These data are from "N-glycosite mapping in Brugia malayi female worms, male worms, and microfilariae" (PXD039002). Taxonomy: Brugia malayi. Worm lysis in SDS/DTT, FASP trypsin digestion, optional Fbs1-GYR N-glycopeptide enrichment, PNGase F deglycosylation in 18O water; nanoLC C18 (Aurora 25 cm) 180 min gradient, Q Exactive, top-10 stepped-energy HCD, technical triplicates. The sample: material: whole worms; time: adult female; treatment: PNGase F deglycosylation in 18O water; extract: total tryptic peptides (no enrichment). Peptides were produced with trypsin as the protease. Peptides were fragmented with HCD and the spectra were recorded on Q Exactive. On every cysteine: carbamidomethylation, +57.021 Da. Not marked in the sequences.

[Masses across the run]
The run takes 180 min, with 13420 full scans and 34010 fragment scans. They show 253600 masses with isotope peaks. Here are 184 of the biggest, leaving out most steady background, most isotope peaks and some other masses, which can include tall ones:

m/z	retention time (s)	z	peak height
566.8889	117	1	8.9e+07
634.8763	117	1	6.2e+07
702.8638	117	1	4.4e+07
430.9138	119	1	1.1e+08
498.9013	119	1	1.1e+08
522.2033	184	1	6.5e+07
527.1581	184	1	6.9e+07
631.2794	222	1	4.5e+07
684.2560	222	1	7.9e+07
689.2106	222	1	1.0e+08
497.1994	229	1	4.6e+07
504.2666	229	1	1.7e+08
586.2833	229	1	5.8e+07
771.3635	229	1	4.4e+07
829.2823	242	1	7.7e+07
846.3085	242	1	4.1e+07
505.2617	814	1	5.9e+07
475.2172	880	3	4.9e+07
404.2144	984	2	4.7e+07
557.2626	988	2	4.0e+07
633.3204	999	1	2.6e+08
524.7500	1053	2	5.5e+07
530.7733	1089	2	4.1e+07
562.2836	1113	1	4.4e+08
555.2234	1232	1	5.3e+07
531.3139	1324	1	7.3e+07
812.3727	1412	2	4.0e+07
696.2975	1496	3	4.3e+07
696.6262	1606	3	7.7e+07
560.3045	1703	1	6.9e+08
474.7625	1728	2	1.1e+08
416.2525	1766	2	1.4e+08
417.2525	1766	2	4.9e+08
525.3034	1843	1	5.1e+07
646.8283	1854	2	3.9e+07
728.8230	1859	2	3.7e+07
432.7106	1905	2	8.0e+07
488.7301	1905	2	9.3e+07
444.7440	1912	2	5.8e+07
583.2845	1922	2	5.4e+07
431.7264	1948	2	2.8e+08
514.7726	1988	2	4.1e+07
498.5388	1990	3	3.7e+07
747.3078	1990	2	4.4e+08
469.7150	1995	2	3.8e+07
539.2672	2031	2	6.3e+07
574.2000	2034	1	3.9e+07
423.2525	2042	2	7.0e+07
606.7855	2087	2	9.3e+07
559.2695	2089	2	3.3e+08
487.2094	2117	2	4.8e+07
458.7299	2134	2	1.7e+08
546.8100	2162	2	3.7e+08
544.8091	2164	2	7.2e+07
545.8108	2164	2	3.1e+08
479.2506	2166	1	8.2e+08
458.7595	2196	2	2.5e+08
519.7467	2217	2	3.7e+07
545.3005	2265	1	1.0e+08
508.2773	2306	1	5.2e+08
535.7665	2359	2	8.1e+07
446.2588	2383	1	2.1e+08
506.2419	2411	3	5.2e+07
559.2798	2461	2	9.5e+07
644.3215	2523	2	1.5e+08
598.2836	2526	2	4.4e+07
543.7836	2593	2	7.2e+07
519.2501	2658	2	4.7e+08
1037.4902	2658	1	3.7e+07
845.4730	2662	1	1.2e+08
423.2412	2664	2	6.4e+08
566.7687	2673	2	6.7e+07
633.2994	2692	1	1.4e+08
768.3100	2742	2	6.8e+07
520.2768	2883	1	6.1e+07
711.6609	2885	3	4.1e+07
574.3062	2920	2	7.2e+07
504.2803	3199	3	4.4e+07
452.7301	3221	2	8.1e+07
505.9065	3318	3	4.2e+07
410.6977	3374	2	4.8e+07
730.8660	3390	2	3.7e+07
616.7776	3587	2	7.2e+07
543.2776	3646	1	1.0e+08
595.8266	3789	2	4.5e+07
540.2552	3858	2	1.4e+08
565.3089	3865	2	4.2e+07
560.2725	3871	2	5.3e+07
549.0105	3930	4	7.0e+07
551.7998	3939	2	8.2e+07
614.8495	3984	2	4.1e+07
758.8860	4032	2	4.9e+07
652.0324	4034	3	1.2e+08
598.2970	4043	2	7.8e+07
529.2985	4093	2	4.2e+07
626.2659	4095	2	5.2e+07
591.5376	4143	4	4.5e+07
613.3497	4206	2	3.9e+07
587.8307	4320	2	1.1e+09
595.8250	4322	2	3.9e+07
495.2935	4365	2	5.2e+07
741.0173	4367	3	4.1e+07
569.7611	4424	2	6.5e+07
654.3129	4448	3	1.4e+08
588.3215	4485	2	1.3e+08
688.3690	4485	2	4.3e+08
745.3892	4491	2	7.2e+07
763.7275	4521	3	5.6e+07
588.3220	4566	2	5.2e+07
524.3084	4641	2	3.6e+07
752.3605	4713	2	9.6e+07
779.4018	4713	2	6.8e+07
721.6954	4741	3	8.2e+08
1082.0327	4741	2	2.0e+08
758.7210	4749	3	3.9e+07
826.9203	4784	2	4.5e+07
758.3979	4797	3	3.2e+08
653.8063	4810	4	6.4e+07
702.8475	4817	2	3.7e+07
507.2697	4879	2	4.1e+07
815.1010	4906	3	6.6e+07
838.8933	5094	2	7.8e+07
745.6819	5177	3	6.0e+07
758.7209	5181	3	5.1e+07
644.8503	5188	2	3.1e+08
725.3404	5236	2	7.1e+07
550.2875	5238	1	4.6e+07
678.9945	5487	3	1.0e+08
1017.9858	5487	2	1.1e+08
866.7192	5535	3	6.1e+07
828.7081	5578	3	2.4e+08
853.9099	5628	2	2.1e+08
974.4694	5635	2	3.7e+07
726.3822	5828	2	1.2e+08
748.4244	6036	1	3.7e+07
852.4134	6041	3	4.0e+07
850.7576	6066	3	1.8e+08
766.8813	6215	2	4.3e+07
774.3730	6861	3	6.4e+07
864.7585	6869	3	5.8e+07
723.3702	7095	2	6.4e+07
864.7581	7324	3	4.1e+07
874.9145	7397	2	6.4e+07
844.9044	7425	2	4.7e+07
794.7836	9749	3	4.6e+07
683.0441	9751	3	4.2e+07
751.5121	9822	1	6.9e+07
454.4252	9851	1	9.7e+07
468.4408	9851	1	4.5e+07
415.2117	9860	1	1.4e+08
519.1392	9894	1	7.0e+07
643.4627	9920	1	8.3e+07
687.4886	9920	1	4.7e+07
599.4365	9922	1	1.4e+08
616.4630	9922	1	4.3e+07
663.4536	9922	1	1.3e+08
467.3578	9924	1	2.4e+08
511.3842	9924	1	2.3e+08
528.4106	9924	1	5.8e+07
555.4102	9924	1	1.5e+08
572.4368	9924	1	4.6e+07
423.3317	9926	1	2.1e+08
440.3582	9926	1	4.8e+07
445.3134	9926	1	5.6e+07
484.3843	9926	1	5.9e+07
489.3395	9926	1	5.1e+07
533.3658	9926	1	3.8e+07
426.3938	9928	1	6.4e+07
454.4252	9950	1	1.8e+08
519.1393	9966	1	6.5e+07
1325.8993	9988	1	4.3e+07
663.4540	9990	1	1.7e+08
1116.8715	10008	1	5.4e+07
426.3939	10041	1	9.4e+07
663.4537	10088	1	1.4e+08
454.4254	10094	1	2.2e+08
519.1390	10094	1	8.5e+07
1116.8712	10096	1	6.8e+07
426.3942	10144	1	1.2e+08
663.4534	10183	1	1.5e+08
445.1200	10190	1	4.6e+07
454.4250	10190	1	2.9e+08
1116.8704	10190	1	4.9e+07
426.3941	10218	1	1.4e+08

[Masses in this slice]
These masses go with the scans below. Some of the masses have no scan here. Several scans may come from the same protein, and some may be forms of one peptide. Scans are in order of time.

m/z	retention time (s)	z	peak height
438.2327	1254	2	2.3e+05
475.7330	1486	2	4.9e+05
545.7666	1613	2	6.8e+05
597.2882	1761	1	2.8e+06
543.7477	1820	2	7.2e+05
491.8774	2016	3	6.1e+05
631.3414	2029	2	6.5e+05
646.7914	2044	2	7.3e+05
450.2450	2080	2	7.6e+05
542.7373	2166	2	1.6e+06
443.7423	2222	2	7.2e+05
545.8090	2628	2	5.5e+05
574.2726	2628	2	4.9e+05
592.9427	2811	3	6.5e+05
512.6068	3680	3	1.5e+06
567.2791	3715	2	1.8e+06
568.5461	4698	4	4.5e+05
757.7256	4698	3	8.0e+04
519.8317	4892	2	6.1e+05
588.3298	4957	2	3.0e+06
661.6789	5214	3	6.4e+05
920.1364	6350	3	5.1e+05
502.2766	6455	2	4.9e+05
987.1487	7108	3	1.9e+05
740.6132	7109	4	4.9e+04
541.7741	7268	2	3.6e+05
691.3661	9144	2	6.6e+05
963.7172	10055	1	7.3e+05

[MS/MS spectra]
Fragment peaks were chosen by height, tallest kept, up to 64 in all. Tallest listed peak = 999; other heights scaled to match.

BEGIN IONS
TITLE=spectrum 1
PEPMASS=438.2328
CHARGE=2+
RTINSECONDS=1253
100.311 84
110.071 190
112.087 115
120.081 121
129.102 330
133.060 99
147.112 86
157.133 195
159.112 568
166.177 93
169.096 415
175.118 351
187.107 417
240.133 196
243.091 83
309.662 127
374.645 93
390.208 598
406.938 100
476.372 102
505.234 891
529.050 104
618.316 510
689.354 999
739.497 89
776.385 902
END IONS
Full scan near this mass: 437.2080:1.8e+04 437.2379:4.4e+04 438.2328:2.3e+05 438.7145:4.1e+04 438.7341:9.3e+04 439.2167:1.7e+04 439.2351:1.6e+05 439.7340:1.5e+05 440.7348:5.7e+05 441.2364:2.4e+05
Sequence: VSAIDQSR
Match probability: 99%
Source protein: Fibronectin type III domain containing protein (Bm4801, A0A4E9F3V9)
Ion assignments: 175.118 y1, 390.208 y3, 505.234 y4, 618.316 y5, 309.662 y5++, 689.354 y6, 776.385 y7, 187.107 b2, 169.096 b2-H2O, 240.133 b3-H2O, 159.112 a2, 112.087 immonium R-NH3

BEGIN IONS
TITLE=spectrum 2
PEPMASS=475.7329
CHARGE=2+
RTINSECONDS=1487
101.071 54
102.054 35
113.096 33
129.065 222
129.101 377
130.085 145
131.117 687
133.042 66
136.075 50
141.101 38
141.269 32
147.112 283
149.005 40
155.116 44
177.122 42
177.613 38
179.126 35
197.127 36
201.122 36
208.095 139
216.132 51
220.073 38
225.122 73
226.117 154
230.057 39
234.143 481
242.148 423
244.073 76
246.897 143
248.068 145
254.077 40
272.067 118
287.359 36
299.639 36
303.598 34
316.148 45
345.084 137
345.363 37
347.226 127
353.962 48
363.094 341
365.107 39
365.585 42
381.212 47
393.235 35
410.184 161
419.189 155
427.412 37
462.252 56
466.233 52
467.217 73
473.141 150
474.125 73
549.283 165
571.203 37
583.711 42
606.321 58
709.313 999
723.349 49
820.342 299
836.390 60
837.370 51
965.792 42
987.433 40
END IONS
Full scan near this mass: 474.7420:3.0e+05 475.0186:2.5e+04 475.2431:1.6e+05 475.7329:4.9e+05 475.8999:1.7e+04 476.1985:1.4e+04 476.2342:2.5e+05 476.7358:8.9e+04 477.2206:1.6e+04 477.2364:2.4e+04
Sequence: LQCSDISK
Match probability: 99%
Source protein: Fibronectin type III domain containing protein (Bm4801, A0A4E9F3V9)
Ion assignments: 147.112 y1, 234.143 y2, 347.226 y3, 462.252 y4, 549.283 y5, 709.313 y6, 837.370 y7, 419.189 y7++, 242.148 b2, 129.101 y1-H2O, 130.085 y1-NH3, 216.132 y2-H2O, 820.342 y7-NH3, 410.184 y7-H2O++, 225.122 b2-NH3, 467.217 precursor-NH3++, 201.122 internal IS, 220.073 internal CS-CO, 230.057 internal CS-H2O, 248.068 internal CS, 316.148 internal SDI, 345.084 internal CSD-H2O, 363.094 internal CSD, 101.071 immonium Q, 133.042 immonium C(cam)

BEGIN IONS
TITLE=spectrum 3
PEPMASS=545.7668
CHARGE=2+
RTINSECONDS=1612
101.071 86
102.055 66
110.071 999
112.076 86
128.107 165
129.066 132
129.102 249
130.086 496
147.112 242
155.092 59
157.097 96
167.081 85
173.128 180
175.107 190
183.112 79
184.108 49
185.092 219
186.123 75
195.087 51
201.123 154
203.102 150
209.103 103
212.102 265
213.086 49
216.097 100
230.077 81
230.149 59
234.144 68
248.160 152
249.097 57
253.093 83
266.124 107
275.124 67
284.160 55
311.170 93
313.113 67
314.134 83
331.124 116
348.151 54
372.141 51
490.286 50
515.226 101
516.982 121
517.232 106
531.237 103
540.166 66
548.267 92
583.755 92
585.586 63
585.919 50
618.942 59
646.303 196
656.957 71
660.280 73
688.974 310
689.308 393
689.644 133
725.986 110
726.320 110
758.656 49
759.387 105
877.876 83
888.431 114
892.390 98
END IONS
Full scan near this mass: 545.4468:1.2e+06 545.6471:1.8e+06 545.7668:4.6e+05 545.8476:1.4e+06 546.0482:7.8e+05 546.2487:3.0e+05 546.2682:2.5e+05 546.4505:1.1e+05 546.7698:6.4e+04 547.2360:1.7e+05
Sequence: TTELGPEESK
Match probability: 99%
Source protein: Fibronectin type III domain containing protein (Bm4801, A0A4E9F3V9)
Ion assignments: 147.112 y1, 234.144 y2, 646.303 y6, 759.387 y7, 888.431 y8, 203.102 b2, 129.102 y1-H2O, 130.086 y1-NH3, 185.092 b2-H2O, 314.134 b3-H2O, 175.107 a2, 102.055 immonium E

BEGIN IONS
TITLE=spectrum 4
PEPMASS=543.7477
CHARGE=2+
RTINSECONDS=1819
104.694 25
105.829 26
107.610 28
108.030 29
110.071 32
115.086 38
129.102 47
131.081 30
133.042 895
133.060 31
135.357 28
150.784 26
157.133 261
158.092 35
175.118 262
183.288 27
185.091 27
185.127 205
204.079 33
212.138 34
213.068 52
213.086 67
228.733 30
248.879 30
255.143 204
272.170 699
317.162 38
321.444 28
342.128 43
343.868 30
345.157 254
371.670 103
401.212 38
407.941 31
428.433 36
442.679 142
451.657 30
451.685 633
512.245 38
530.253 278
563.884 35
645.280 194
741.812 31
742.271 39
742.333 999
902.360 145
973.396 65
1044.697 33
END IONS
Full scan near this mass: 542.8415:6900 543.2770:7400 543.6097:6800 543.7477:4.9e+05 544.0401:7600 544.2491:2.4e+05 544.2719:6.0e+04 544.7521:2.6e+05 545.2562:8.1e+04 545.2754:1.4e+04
Sequence: LACPDEEPR
Match probability: 99%
Source protein: Fibronectin type III domain containing protein (Bm4801, A0A4E9F3V9)
Ion assignments: 175.118 y1, 272.170 y2, 401.212 y3, 530.253 y4, 645.280 y5, 742.333 y6, 371.670 y6++, 902.360 y7, 451.685 y7++, 973.396 y8, 185.127 b2, 345.157 b3, 158.092 y1-NH3, 255.143 y2-NH3, 512.245 y4-H2O, 442.679 y7-H2O++, 157.133 a2, 317.162 a3, 185.091 internal PD-CO, 213.086 internal PD, 342.128 internal PDE, 133.042 immonium C(cam)

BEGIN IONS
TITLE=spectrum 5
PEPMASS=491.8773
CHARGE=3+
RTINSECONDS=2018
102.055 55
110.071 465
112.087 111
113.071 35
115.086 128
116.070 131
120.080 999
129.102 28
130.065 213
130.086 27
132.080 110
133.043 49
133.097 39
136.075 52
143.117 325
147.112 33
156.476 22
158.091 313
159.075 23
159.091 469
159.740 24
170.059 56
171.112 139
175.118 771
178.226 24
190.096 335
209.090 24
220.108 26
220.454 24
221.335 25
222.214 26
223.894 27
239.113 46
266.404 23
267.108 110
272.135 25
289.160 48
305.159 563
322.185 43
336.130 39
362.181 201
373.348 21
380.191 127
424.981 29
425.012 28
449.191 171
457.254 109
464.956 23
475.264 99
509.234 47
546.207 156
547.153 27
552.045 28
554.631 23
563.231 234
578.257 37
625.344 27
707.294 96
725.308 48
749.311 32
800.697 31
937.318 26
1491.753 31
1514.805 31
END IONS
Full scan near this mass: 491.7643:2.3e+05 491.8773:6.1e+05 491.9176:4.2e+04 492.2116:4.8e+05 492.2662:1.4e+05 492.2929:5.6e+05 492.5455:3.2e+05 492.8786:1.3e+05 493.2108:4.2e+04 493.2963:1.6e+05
Sequence: ELHESEWNCNR
Match probability: 99%
Source protein: Fibronectin type III domain containing protein (Bm4801, A0A4E9F3V9)
Ion assignments: 175.118 y1, 289.160 y2, 449.191 y3, 563.231 y4, 749.311 y5, 380.191 b3, 509.234 b4, 725.308 b6, 158.091 y1-NH3, 272.135 y2-NH3, 546.207 y4-NH3, 362.181 b3-H2O, 578.257 b5-H2O, 707.294 b6-H2O, 102.055 a1, 239.113 internal HE-CO, 267.108 internal HE, 110.071 immonium H, 112.087 immonium R-NH3, 133.043 immonium C(cam), 159.091 immonium W

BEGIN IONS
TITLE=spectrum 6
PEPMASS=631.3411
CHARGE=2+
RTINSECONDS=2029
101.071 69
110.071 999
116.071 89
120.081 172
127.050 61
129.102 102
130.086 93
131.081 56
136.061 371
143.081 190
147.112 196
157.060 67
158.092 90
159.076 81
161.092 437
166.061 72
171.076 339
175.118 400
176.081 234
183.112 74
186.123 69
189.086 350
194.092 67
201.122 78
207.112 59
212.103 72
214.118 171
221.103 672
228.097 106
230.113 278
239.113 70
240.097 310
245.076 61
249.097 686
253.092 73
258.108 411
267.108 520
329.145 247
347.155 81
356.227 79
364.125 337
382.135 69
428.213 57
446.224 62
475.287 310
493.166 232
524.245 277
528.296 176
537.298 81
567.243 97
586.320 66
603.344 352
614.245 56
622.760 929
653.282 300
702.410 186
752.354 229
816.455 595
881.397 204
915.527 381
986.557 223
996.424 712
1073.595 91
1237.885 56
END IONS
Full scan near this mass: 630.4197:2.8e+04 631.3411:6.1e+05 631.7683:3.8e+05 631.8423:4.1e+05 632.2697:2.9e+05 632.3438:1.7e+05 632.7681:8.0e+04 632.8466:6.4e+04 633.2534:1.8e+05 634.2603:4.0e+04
Sequence: TSSAVNVQTQVK
Match probability: 99%
Source protein: Fibronectin type III domain containing protein (Bm4801, A0A4E9F3V9)
Ion assignments: 147.112 y1, 475.287 y4, 603.344 y5, 702.410 y6, 816.455 y7, 915.527 y8, 986.557 y9, 1073.595 y10, 537.298 y10++, 189.086 b2, 347.155 b4, 446.224 b5, 129.102 y1-H2O, 130.086 y1-NH3, 356.227 y3-H2O, 586.320 y5-NH3, 528.296 y10-H2O++, 171.076 b2-H2O, 258.108 b3-H2O, 329.145 b4-H2O, 428.213 b5-H2O, 161.092 a2, 101.071 immonium Q

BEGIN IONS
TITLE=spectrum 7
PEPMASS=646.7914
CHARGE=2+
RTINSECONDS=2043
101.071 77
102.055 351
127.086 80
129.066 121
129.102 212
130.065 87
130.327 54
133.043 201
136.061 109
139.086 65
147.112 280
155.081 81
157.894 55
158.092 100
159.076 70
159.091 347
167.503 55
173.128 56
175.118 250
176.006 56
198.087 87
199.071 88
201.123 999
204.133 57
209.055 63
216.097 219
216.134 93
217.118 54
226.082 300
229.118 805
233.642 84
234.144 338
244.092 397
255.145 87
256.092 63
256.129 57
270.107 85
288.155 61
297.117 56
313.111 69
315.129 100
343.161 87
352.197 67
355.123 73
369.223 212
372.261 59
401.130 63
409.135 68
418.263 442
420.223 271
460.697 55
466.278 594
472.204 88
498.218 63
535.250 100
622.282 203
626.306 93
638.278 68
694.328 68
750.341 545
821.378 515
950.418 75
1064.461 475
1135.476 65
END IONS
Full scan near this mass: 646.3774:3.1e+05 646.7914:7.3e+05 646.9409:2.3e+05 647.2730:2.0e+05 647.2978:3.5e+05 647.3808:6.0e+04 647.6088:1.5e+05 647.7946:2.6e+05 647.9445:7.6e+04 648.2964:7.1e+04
Sequence: VENEAGASDWSK
Match probability: 99%
Source protein: Fibronectin type III domain containing protein (Bm4801, A0A4E9F3V9)
Ion assignments: 147.112 y1, 234.144 y2, 420.223 y3, 535.250 y4, 622.282 y5, 750.341 y7, 821.378 y8, 950.418 y9, 1064.461 y10, 229.118 b2, 343.161 b3, 472.204 b4, 129.102 y1-H2O, 216.134 y2-H2O, 217.118 y2-NH3, 201.123 a2, 638.278 precursor-NH3++, 101.071 internal AG-CO, 129.066 internal AG, 159.076 internal AS, 198.087 internal GAS-H2O, 216.097 internal GAS, 226.082 internal EN-H2O, 244.092 internal EN, 297.117 internal NEA-H2O, 315.129 internal NEA, 102.055 immonium E, 159.091 immonium W
Probably mixed in: GPDGEAGPQGTCDACPPPR [z=3] - 155.081 b2, 175.118 y1, 270.107 b3, 369.223 y3, 466.278 y4, 626.306 y5

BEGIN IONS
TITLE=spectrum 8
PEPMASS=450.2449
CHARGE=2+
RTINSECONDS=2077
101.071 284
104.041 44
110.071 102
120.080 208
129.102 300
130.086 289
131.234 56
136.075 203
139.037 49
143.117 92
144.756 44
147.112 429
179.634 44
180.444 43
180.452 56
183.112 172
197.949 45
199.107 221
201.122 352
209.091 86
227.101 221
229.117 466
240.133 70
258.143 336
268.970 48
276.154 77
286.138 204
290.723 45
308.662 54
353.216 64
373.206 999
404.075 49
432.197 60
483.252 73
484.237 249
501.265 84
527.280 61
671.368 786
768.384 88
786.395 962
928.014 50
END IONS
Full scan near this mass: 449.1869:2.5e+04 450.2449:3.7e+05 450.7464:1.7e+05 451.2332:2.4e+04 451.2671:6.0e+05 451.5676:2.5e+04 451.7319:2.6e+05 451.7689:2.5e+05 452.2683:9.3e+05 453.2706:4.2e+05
Sequence: IDGLQPEK
Match probability: 99%
Source protein: Fibronectin type III domain containing protein (Bm4801, A0A4E9F3V9)
Ion assignments: 147.112 y1, 276.154 y2, 373.206 y3, 501.265 y4, 671.368 y6, 786.395 y7, 229.117 b2, 286.138 b3, 527.280 b5, 129.102 y1-H2O, 130.086 y1-NH3, 483.252 y4-H2O, 484.237 y4-NH3, 768.384 y7-H2O, 201.122 a2, 258.143 a3, 199.107 internal PE-CO, 209.091 internal PE-H2O, 227.101 internal PE, 101.071 immonium Q

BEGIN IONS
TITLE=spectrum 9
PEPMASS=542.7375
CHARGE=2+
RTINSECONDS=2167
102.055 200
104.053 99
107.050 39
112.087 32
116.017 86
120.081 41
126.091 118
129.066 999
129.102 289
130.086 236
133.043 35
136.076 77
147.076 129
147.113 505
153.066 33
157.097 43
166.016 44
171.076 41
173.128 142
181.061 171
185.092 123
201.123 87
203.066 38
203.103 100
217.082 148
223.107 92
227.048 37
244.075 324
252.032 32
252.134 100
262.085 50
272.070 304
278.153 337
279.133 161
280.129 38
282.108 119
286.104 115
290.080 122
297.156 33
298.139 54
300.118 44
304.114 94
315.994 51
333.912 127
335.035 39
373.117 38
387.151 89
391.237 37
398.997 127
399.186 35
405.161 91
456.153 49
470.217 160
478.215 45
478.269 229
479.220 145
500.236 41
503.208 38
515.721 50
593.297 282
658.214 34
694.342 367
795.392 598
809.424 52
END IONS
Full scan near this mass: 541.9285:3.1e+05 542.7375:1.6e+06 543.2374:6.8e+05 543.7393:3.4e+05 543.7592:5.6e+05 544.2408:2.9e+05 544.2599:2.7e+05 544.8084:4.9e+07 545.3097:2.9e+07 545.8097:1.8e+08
Sequence: ECTTDSLMK
Match probability: 99%
Source protein: Bm6960 (Bm6960, A0A0J9Y8Y0)
Ion assignments: 147.113 y1, 278.153 y2, 391.237 y3, 478.269 y4, 593.297 y5, 694.342 y6, 795.392 y7, 478.215 y8++, 290.080 b2, 129.102 y1-H2O, 130.086 y1-NH3, 272.070 b2-H2O, 373.117 b3-H2O, 102.055 a1, 262.085 a2, 173.128 internal SL-CO, 185.092 internal TT-H2O, 201.123 internal SL, 203.066 internal DS, 203.103 internal TT, 217.082 internal TD, 286.104 internal TDS-H2O, 304.114 internal TDS, 405.161 internal TTDS, 104.053 immonium M, 133.043 immonium C(cam)

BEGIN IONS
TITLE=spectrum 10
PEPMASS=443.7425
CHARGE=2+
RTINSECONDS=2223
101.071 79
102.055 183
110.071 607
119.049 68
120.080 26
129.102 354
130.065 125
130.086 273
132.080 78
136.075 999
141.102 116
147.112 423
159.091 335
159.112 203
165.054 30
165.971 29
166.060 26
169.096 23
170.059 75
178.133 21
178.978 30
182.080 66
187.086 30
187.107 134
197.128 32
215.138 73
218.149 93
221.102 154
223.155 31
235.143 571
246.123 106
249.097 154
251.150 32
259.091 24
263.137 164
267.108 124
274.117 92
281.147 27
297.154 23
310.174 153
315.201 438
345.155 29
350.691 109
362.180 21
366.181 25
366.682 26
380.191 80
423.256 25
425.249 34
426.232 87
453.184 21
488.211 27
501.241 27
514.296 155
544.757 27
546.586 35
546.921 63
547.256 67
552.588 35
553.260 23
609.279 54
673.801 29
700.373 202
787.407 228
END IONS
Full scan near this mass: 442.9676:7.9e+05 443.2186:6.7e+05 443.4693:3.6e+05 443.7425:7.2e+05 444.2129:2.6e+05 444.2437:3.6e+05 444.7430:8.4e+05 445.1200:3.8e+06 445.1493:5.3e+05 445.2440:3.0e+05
Sequence: VSWAQPAK
Match probability: 99%
Source protein: Fibronectin type III domain containing protein (Bm4801, A0A4E9F3V9)
Ion assignments: 147.112 y1, 218.149 y2, 315.201 y3, 514.296 y5, 700.373 y6, 350.691 y6++, 787.407 y7, 187.107 b2, 129.102 y1-H2O, 130.086 y1-NH3, 425.249 y4-H2O, 426.232 y4-NH3, 169.096 b2-H2O, 159.112 a2, 297.154 internal AQP, 345.155 internal SWA, 101.071 immonium Q, 159.091 immonium W

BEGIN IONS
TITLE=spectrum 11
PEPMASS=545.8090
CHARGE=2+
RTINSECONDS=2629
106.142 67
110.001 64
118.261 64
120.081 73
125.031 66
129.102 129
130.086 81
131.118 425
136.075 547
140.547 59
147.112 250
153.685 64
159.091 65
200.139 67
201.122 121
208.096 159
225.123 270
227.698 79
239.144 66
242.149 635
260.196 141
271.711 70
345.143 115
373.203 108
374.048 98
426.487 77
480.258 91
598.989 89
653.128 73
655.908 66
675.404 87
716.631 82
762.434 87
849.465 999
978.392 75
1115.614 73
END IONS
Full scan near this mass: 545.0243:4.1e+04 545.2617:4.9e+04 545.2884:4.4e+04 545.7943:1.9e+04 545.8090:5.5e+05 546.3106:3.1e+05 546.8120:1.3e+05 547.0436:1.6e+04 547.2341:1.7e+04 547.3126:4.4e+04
Sequence: LQSSTNISLK
Match probability: 99%
Source protein: Bm6960 (Bm6960, A0A0J9Y8Y0)
Ion assignments: 147.112 y1, 260.196 y2, 675.404 y6, 762.434 y7, 849.465 y8, 242.149 b2, 129.102 y1-H2O, 130.086 y1-NH3, 373.203 y7-NH3++, 480.258 y9-H2O++, 225.123 b2-NH3, 201.122 internal IS

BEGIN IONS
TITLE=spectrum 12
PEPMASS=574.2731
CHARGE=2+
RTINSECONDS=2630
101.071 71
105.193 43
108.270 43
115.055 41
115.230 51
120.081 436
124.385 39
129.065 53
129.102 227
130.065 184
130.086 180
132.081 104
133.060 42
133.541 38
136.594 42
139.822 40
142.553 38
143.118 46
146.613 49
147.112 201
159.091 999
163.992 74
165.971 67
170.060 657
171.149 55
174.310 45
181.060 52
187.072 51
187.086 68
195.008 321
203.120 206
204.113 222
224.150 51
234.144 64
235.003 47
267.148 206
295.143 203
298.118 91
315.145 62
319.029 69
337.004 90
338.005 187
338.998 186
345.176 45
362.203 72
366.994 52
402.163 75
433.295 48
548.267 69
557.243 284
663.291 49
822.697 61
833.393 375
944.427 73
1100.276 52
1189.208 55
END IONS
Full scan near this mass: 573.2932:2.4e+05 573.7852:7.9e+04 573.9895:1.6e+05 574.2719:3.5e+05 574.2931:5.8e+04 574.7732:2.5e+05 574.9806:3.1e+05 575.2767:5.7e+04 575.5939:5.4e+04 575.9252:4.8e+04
Sequence: WQGLDADQSK
Match probability: 99%
Source protein: Fibronectin type III domain containing protein (Bm4801, A0A4E9F3V9)
Ion assignments: 147.112 y1, 234.144 y2, 362.203 y3, 548.267 y5, 663.291 y6, 833.393 y8, 315.145 b2, 129.102 y1-H2O, 130.086 y1-NH3, 345.176 y3-NH3, 944.427 y9-NH3, 298.118 b2-NH3, 402.163 internal ADQS, 101.071 immonium Q, 159.091 immonium W

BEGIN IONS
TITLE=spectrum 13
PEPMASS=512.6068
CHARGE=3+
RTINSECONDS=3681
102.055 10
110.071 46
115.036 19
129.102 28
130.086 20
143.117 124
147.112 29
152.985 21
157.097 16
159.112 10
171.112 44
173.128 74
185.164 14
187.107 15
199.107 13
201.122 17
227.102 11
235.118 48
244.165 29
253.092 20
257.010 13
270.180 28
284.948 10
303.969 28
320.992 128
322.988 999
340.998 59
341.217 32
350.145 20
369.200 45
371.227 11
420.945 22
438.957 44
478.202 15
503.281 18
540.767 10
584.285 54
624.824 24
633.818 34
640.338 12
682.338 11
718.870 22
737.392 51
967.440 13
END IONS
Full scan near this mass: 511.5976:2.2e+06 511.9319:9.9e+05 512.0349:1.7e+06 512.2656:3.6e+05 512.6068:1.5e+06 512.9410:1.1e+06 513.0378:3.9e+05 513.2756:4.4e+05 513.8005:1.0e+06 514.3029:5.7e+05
Sequence: VGIVSLDDPHDQLK
Match probability: 99%
Source protein: Fibronectin type III domain containing protein (Bm4801, A0A4E9F3V9)
Ion assignments: 147.112 y1, 503.281 y4, 640.338 y5, 737.392 y6, 369.200 y6++, 967.440 y8, 540.767 y9++, 584.285 y10++, 633.818 y11++, 718.870 y13++, 157.097 b2, 270.180 b3, 130.086 y1-NH3, 371.227 y3-NH3, 129.102 a2, 110.071 immonium H

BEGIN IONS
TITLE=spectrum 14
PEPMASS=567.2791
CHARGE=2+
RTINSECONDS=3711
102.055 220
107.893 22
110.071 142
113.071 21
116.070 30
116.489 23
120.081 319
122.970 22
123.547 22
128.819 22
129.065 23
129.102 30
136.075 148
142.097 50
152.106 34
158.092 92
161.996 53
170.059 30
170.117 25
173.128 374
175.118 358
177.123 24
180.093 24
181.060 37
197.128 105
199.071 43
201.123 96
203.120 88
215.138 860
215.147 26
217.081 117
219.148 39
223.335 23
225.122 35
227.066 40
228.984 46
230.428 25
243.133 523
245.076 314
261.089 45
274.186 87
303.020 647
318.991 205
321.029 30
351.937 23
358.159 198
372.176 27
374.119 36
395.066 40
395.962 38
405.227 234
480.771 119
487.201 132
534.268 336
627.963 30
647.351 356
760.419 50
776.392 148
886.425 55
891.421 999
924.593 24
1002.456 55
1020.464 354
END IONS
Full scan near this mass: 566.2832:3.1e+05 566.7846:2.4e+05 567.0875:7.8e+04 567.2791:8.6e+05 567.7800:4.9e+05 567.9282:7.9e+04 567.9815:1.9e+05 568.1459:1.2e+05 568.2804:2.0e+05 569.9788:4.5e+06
Sequence: LEDELEMVR
Match probability: 99%
Source protein: Bm6960 (Bm6960, A0A0J9Y8Y0)
Ion assignments: 175.118 y1, 274.186 y2, 405.227 y3, 534.268 y4, 647.351 y5, 776.392 y6, 891.421 y7, 1020.464 y8, 243.133 b2, 358.159 b3, 487.201 b4, 158.092 y1-NH3, 1002.456 y8-H2O, 225.122 b2-H2O, 215.138 a2, 217.081 internal ED-CO, 227.066 internal ED-H2O, 245.076 internal ED, 261.089 internal EM, 372.176 internal ELE, 374.119 internal EDE, 102.055 immonium E

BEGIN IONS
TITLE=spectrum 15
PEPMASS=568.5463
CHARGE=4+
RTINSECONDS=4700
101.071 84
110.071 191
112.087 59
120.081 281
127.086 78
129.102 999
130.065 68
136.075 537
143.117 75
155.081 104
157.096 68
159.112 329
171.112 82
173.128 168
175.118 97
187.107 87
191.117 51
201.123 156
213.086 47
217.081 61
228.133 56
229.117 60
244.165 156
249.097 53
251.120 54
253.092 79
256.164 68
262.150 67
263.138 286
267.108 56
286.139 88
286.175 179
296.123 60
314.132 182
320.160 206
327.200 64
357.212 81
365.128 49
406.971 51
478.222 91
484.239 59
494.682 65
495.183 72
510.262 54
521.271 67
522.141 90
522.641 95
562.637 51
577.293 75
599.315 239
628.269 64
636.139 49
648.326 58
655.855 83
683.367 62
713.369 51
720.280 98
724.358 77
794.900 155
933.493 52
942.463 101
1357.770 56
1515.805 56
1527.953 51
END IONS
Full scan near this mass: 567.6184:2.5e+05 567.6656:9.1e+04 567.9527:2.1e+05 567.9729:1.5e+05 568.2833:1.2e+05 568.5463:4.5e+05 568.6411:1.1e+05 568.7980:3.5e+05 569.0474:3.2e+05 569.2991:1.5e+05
Sequence: LKPDTQYDIGVVAFVDHEPK
Match probability: 99%
Source protein: Fibronectin type III domain containing protein (Bm4801, A0A4E9F3V9)
Ion assignments: 244.165 y2, 187.107 y3++, 510.262 y4, 724.358 y6, 942.463 y8, 521.271 y9++, 599.315 y11++, 655.855 y12++, 713.369 y13++, 794.900 y14++, 683.367 b6, 129.102 y1-H2O, 256.164 internal GVV, 286.139 internal DIG, 296.123 internal PDT-H2O, 314.132 internal PDT, 327.200 internal GVVA, 720.280 internal PDTQYD, 101.071 immonium Q, 110.071 immonium H, 120.081 immonium F, 136.075 immonium Y

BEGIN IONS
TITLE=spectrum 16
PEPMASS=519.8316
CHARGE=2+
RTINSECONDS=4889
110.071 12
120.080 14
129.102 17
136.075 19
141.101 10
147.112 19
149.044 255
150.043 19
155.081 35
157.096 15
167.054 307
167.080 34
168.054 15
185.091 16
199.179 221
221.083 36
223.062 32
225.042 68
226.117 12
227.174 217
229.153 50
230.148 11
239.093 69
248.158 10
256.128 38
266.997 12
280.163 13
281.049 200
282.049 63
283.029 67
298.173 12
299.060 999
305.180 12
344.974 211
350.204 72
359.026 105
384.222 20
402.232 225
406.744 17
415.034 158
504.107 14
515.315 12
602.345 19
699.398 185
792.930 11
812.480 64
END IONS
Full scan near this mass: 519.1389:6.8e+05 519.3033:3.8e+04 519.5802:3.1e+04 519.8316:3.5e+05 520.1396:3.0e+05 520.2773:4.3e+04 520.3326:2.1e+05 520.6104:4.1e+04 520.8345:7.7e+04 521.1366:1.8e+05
Sequence: LLLPSLPGTK
Match probability: 99%
Source protein: Fibronectin type III domain containing protein (Bm4801, A0A4E9F3V9)
Ion assignments: 147.112 y1, 248.158 y2, 305.180 y3, 402.232 y4, 515.315 y5, 602.345 y6, 699.398 y7, 350.204 y7++, 812.480 y8, 406.744 y8++, 227.174 b2, 129.102 y1-H2O, 230.148 y2-H2O, 384.222 y4-H2O, 199.179 a2, 256.128 internal PGT, 280.163 internal LPS-H2O, 298.173 internal LPS

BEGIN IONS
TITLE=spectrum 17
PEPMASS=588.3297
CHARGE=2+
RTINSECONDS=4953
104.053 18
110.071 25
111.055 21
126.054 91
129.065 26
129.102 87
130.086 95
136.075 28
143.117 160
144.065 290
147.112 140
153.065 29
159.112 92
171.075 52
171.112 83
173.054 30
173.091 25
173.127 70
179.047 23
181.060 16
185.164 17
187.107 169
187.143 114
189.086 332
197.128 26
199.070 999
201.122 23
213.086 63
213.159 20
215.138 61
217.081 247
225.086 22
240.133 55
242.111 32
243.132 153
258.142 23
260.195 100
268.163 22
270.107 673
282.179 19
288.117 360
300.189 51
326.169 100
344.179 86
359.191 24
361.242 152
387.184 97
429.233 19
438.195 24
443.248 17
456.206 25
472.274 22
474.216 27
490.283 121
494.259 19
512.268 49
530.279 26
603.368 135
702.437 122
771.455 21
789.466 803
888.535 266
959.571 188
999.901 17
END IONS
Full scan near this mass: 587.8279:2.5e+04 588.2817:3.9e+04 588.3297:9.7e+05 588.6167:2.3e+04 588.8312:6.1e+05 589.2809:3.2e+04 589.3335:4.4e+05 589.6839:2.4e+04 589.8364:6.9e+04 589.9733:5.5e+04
Sequence: DTAVSVLETLK
Match probability: 99%
Source protein: Bm6960 (Bm6960, A0A0J9Y8Y0)
Ion assignments: 147.112 y1, 260.195 y2, 361.242 y3, 490.283 y4, 603.368 y5, 702.437 y6, 789.466 y7, 888.535 y8, 959.571 y9, 217.081 b2, 288.117 b3, 387.184 b4, 474.216 b5, 129.102 y1-H2O, 130.086 y1-NH3, 472.274 y4-H2O, 771.455 y7-H2O, 199.070 b2-H2O, 270.107 b3-H2O, 456.206 b5-H2O, 189.086 a2, 359.191 a4, 143.117 internal AV-CO, 159.112 internal VS-CO, 171.112 internal AV, 173.091 internal TA, 185.164 internal VL-CO, 187.107 internal VS, 187.143 internal TL-CO, 197.128 internal TL-H2O, 213.159 internal VL, 215.138 internal TL, 240.133 internal AVS-H2O, 243.132 internal LE, 258.142 internal AVS, 282.179 internal SVL-H2O, 300.189 internal SVL, 326.169 internal LET-H2O, 344.179 internal LET, 429.233 internal SVLE, 443.248 internal VLET

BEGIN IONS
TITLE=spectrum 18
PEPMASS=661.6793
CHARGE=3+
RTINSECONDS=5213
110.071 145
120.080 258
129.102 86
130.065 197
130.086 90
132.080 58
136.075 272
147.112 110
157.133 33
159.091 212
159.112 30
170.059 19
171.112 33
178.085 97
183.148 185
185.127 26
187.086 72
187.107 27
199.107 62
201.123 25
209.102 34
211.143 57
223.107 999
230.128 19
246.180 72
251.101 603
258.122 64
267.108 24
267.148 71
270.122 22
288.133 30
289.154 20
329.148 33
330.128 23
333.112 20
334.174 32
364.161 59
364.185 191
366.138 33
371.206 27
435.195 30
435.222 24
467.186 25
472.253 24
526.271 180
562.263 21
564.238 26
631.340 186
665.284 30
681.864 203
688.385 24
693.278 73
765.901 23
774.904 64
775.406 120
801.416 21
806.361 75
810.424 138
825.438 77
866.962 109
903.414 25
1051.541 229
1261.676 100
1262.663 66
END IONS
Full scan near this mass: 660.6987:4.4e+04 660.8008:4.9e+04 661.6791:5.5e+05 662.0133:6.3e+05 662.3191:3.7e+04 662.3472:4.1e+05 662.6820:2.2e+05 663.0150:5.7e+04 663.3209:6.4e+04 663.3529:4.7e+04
Sequence: SYLAWTPLPEHAEEIVK
Match probability: 99%
Source protein: Fibronectin type III domain containing protein (Bm4801, A0A4E9F3V9)
Ion assignments: 147.112 y1, 246.180 y2, 688.385 y6, 825.438 y7, 1051.541 y9, 526.271 y9++, 1261.676 y11, 631.340 y11++, 681.864 y12++, 774.904 y13++, 810.424 y14++, 866.962 y15++, 251.101 b2, 364.185 b3, 435.222 b4, 129.102 y1-H2O, 130.086 y1-NH3, 765.901 y13-H2O++, 801.416 y14-H2O++, 223.107 a2, 157.133 internal LA-CO, 171.112 internal TP-CO, 183.148 internal PL-CO, 185.127 internal LA, 199.107 internal TP, 209.102 internal HA, 211.143 internal PL, 230.128 internal AW-CO, 258.122 internal AW, 267.108 internal EH, 270.122 internal WT-H2O, 288.133 internal WT, 330.128 internal AEE, 364.161 internal PEH, 371.206 internal LAW, 435.195 internal PEHA, 467.186 internal EHAE, 472.253 internal LAWT, 564.238 internal PEHAE, 693.278 internal PEHAEE, 110.071 immonium H, 136.075 immonium Y, 159.091 immonium W, 775.406 y13++ isotope

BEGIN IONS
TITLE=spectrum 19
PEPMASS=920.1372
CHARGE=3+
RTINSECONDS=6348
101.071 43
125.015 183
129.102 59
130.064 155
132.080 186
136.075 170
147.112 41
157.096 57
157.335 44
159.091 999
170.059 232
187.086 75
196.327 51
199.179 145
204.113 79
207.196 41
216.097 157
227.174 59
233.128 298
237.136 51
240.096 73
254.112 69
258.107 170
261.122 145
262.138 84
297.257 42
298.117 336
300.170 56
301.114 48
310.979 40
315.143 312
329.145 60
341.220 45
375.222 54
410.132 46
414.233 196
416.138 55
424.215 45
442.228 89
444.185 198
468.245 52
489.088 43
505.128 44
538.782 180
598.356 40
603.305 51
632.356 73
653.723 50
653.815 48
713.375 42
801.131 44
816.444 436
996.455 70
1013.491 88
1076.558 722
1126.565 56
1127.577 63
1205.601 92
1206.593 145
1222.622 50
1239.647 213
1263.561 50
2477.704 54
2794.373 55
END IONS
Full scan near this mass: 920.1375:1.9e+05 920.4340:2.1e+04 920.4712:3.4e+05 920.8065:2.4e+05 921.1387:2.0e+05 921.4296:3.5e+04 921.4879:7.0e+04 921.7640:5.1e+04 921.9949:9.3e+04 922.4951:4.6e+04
Sequence: ILNTGVDNADLIWQEPYPSSGLIDK
Match probability: 99%
Source protein: Fibronectin type III domain containing protein (Bm4801, A0A4E9F3V9)
Ion assignments: 147.112 y1, 262.138 y2, 375.222 y3, 632.356 y6, 816.444 y8, 1076.558 y10, 538.782 y10++, 1205.601 y11, 603.305 y11++, 227.174 b2, 341.220 b3, 598.356 b6, 713.375 b7, 1013.491 b10, 1126.565 b11, 1239.647 b12, 129.102 y1-H2O, 996.455 b10-NH3, 1222.622 b12-NH3, 199.179 a2, 157.096 internal GV, 216.097 internal NT, 233.128 internal PY-CO, 240.096 internal QE-H2O, 258.107 internal QE, 261.122 internal PY, 300.170 internal IW, 301.114 internal DNA, 315.143 internal WQ, 329.145 internal VDN, 416.138 internal DNAD, 442.228 internal PSSGL, 444.185 internal WQE, 101.071 immonium Q, 136.075 immonium Y, 159.091 immonium W, 1127.577 b11 isotope

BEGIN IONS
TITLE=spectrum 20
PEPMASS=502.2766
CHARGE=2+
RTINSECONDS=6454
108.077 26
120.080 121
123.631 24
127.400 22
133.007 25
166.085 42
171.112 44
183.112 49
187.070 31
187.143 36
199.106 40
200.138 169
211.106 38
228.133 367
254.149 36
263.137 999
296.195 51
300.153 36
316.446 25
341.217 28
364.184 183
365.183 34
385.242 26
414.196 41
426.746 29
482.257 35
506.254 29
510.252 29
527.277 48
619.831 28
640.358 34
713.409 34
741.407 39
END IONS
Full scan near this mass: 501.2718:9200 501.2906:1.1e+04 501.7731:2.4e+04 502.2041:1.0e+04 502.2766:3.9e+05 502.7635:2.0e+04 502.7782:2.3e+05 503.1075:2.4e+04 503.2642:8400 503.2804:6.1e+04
Sequence: INIEGLTPF
Match probability: 99%
Source protein: Fibronectin type III domain containing protein (Bm4801, A0A4E9F3V9)
Ion assignments: 166.085 y1, 263.137 y2, 364.184 y3, 228.133 b2, 341.217 b3, 527.277 b5, 640.358 b6, 741.407 b7, 211.106 b2-NH3, 510.252 b5-NH3, 200.138 a2, 171.112 internal GL, 187.070 internal EG, 199.106 internal TP, 300.153 internal IEG, 414.196 internal NIEG, 120.080 immonium F

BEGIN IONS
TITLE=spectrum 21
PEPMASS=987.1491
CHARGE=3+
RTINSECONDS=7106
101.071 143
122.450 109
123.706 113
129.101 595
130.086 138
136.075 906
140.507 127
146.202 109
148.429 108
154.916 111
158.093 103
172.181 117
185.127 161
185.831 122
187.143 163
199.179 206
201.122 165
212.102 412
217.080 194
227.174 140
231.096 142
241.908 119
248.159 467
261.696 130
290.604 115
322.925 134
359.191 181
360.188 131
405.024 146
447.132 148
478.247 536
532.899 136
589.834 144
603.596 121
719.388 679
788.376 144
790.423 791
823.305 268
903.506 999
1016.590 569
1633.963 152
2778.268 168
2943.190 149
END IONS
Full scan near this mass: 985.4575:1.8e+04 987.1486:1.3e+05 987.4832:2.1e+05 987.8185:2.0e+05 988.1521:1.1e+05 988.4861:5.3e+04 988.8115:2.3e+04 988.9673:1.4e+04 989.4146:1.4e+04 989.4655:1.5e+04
Sequence: YKDEDGDYITLADDTDLLLALQTETK
Match probability: 90%
Source protein: Bm6960 (Bm6960, A0A0J9Y8Y0)
Ion assignments: 248.159 y2, 478.247 y4, 719.388 y6, 790.423 y7, 903.506 y8, 1016.590 y9, 823.305 b7, 129.101 y1-H2O, 130.086 y1-NH3, 359.191 y3-H2O, 185.127 internal LA, 199.179 internal LL-CO, 217.080 internal DT, 227.174 internal LL, 231.096 internal TE, 447.132 internal DDTD, 101.071 immonium Q, 136.075 immonium Y

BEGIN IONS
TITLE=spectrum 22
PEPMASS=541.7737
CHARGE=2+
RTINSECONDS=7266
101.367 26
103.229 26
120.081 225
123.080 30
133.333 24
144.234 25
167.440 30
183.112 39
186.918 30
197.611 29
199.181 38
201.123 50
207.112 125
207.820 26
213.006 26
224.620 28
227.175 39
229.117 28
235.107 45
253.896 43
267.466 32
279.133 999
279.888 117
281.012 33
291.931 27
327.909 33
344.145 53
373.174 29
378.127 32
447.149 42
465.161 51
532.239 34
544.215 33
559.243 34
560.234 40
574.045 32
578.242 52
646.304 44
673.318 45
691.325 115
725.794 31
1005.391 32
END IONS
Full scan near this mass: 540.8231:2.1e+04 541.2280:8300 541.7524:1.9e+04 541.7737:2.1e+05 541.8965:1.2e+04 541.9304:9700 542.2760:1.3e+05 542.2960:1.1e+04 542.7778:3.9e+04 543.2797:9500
Sequence: ISFDDLIPY
Match probability: 98%
Source protein: Fibronectin type III domain containing protein (Bm4801, A0A4E9F3V9)
Ion assignments: 279.133 y2, 201.123 b2, 578.242 b5, 691.325 b6, 183.112 b2-H2O, 560.234 b5-H2O, 673.318 b6-H2O, 199.181 internal LI-CO, 207.112 internal SF-CO, 227.175 internal LI, 229.117 internal DL, 235.107 internal SF, 344.145 internal DDL, 378.127 internal FDD, 465.161 internal SFDD, 120.081 immonium F

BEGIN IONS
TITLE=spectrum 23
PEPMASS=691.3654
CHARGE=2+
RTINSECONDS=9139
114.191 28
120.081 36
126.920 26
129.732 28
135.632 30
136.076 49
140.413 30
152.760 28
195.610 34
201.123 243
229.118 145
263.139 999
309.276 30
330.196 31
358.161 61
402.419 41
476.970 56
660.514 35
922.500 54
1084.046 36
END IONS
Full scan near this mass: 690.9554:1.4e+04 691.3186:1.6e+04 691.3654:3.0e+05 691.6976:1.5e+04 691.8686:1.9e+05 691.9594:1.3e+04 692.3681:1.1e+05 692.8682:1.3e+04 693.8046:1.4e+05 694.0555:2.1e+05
Sequence: DLEYTLTGLLPF
Match probability: 45%
Source protein: Fibronectin type III domain containing protein (Bm4801, A0A4E9F3V9), if the peptide is right
Ion assignments: 263.139 y2, 229.118 b2, 358.161 b3, 201.123 a2, 120.081 immonium F, 136.076 immonium Y

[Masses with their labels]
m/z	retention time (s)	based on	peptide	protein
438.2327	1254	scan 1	VSAIDQSR	Fibronectin type III domain containing protein (A0A4E9F3V9)
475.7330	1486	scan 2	LQCSDISK	Fibronectin type III domain containing protein (A0A4E9F3V9)
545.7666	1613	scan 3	TTELGPEESK	Fibronectin type III domain containing protein (A0A4E9F3V9)
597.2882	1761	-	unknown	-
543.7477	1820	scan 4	LACPDEEPR	Fibronectin type III domain containing protein (A0A4E9F3V9)
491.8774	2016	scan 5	ELHESEWNCNR	Fibronectin type III domain containing protein (A0A4E9F3V9)
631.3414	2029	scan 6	TSSAVNVQTQVK	Fibronectin type III domain containing protein (A0A4E9F3V9)
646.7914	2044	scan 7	VENEAGASDWSK	Fibronectin type III domain containing protein (A0A4E9F3V9)
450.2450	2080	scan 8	IDGLQPEK	Fibronectin type III domain containing protein (A0A4E9F3V9)
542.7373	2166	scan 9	ECTTDSLMK	Bm6960 (A0A0J9Y8Y0)
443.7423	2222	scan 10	VSWAQPAK	Fibronectin type III domain containing protein (A0A4E9F3V9)
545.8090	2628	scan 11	LQSSTNISLK	Bm6960 (A0A0J9Y8Y0)
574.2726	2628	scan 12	WQGLDADQSK	Fibronectin type III domain containing protein (A0A4E9F3V9)
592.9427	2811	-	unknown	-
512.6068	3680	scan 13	VGIVSLDDPHDQLK	Fibronectin type III domain containing protein (A0A4E9F3V9)
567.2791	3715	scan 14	LEDELEMVR	Bm6960 (A0A0J9Y8Y0)
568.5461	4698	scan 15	LKPDTQYDIGVVAFVDHEPK	Fibronectin type III domain containing protein (A0A4E9F3V9)
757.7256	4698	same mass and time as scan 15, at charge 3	LKPDTQYDIGVVAFVDHEPK	Fibronectin type III domain containing protein (A0A4E9F3V9)
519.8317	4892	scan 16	LLLPSLPGTK	Fibronectin type III domain containing protein (A0A4E9F3V9)
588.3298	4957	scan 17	DTAVSVLETLK	Bm6960 (A0A0J9Y8Y0)
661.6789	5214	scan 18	SYLAWTPLPEHAEEIVK	Fibronectin type III domain containing protein (A0A4E9F3V9)
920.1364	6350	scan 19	ILNTGVDNADLIWQEPYPSSGLIDK	Fibronectin type III domain containing protein (A0A4E9F3V9)
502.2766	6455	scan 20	INIEGLTPF	Fibronectin type III domain containing protein (A0A4E9F3V9)
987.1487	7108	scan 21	YKDEDGDYITLADDTDLLLALQTETK	Bm6960 (A0A0J9Y8Y0)
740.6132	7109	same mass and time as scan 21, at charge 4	YKDEDGDYITLADDTDLLLALQTETK	Bm6960 (A0A0J9Y8Y0)
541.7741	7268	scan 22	ISFDDLIPY	Fibronectin type III domain containing protein (A0A4E9F3V9)
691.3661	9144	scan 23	DLEYTLTGLLPF (only a guess)	Fibronectin type III domain containing protein (A0A4E9F3V9), if the peptide is right
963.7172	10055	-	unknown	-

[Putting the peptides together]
- Scans 1, 2, 3, 4, 5, 6, 7, 8, 10, 12, 13, 15, 16, 18, 19, 20 and 22: 17 peptides of Fibronectin type III domain containing protein (Bm4801, A0A4E9F3V9). These scans cover residues 295-314, 603-619, 777-784, 1178-1189, 1216-1226, 1499-1523, 1574-1581, 1828-1835, 1949-1957, 1993-2002, 2072-2080, 2255-2268, 2496-2507, 2677-2685, 2771-2778, 2845-2854 and 2986-2995 of its 4470 residues. Scan 23 may belong here too.
- Scans 9, 11, 14, 17 and 21: 5 peptides of Bm6960 (Bm6960, A0A0J9Y8Y0). These scans cover residues 46-81, 99-118 and 133-141 of its 519 residues.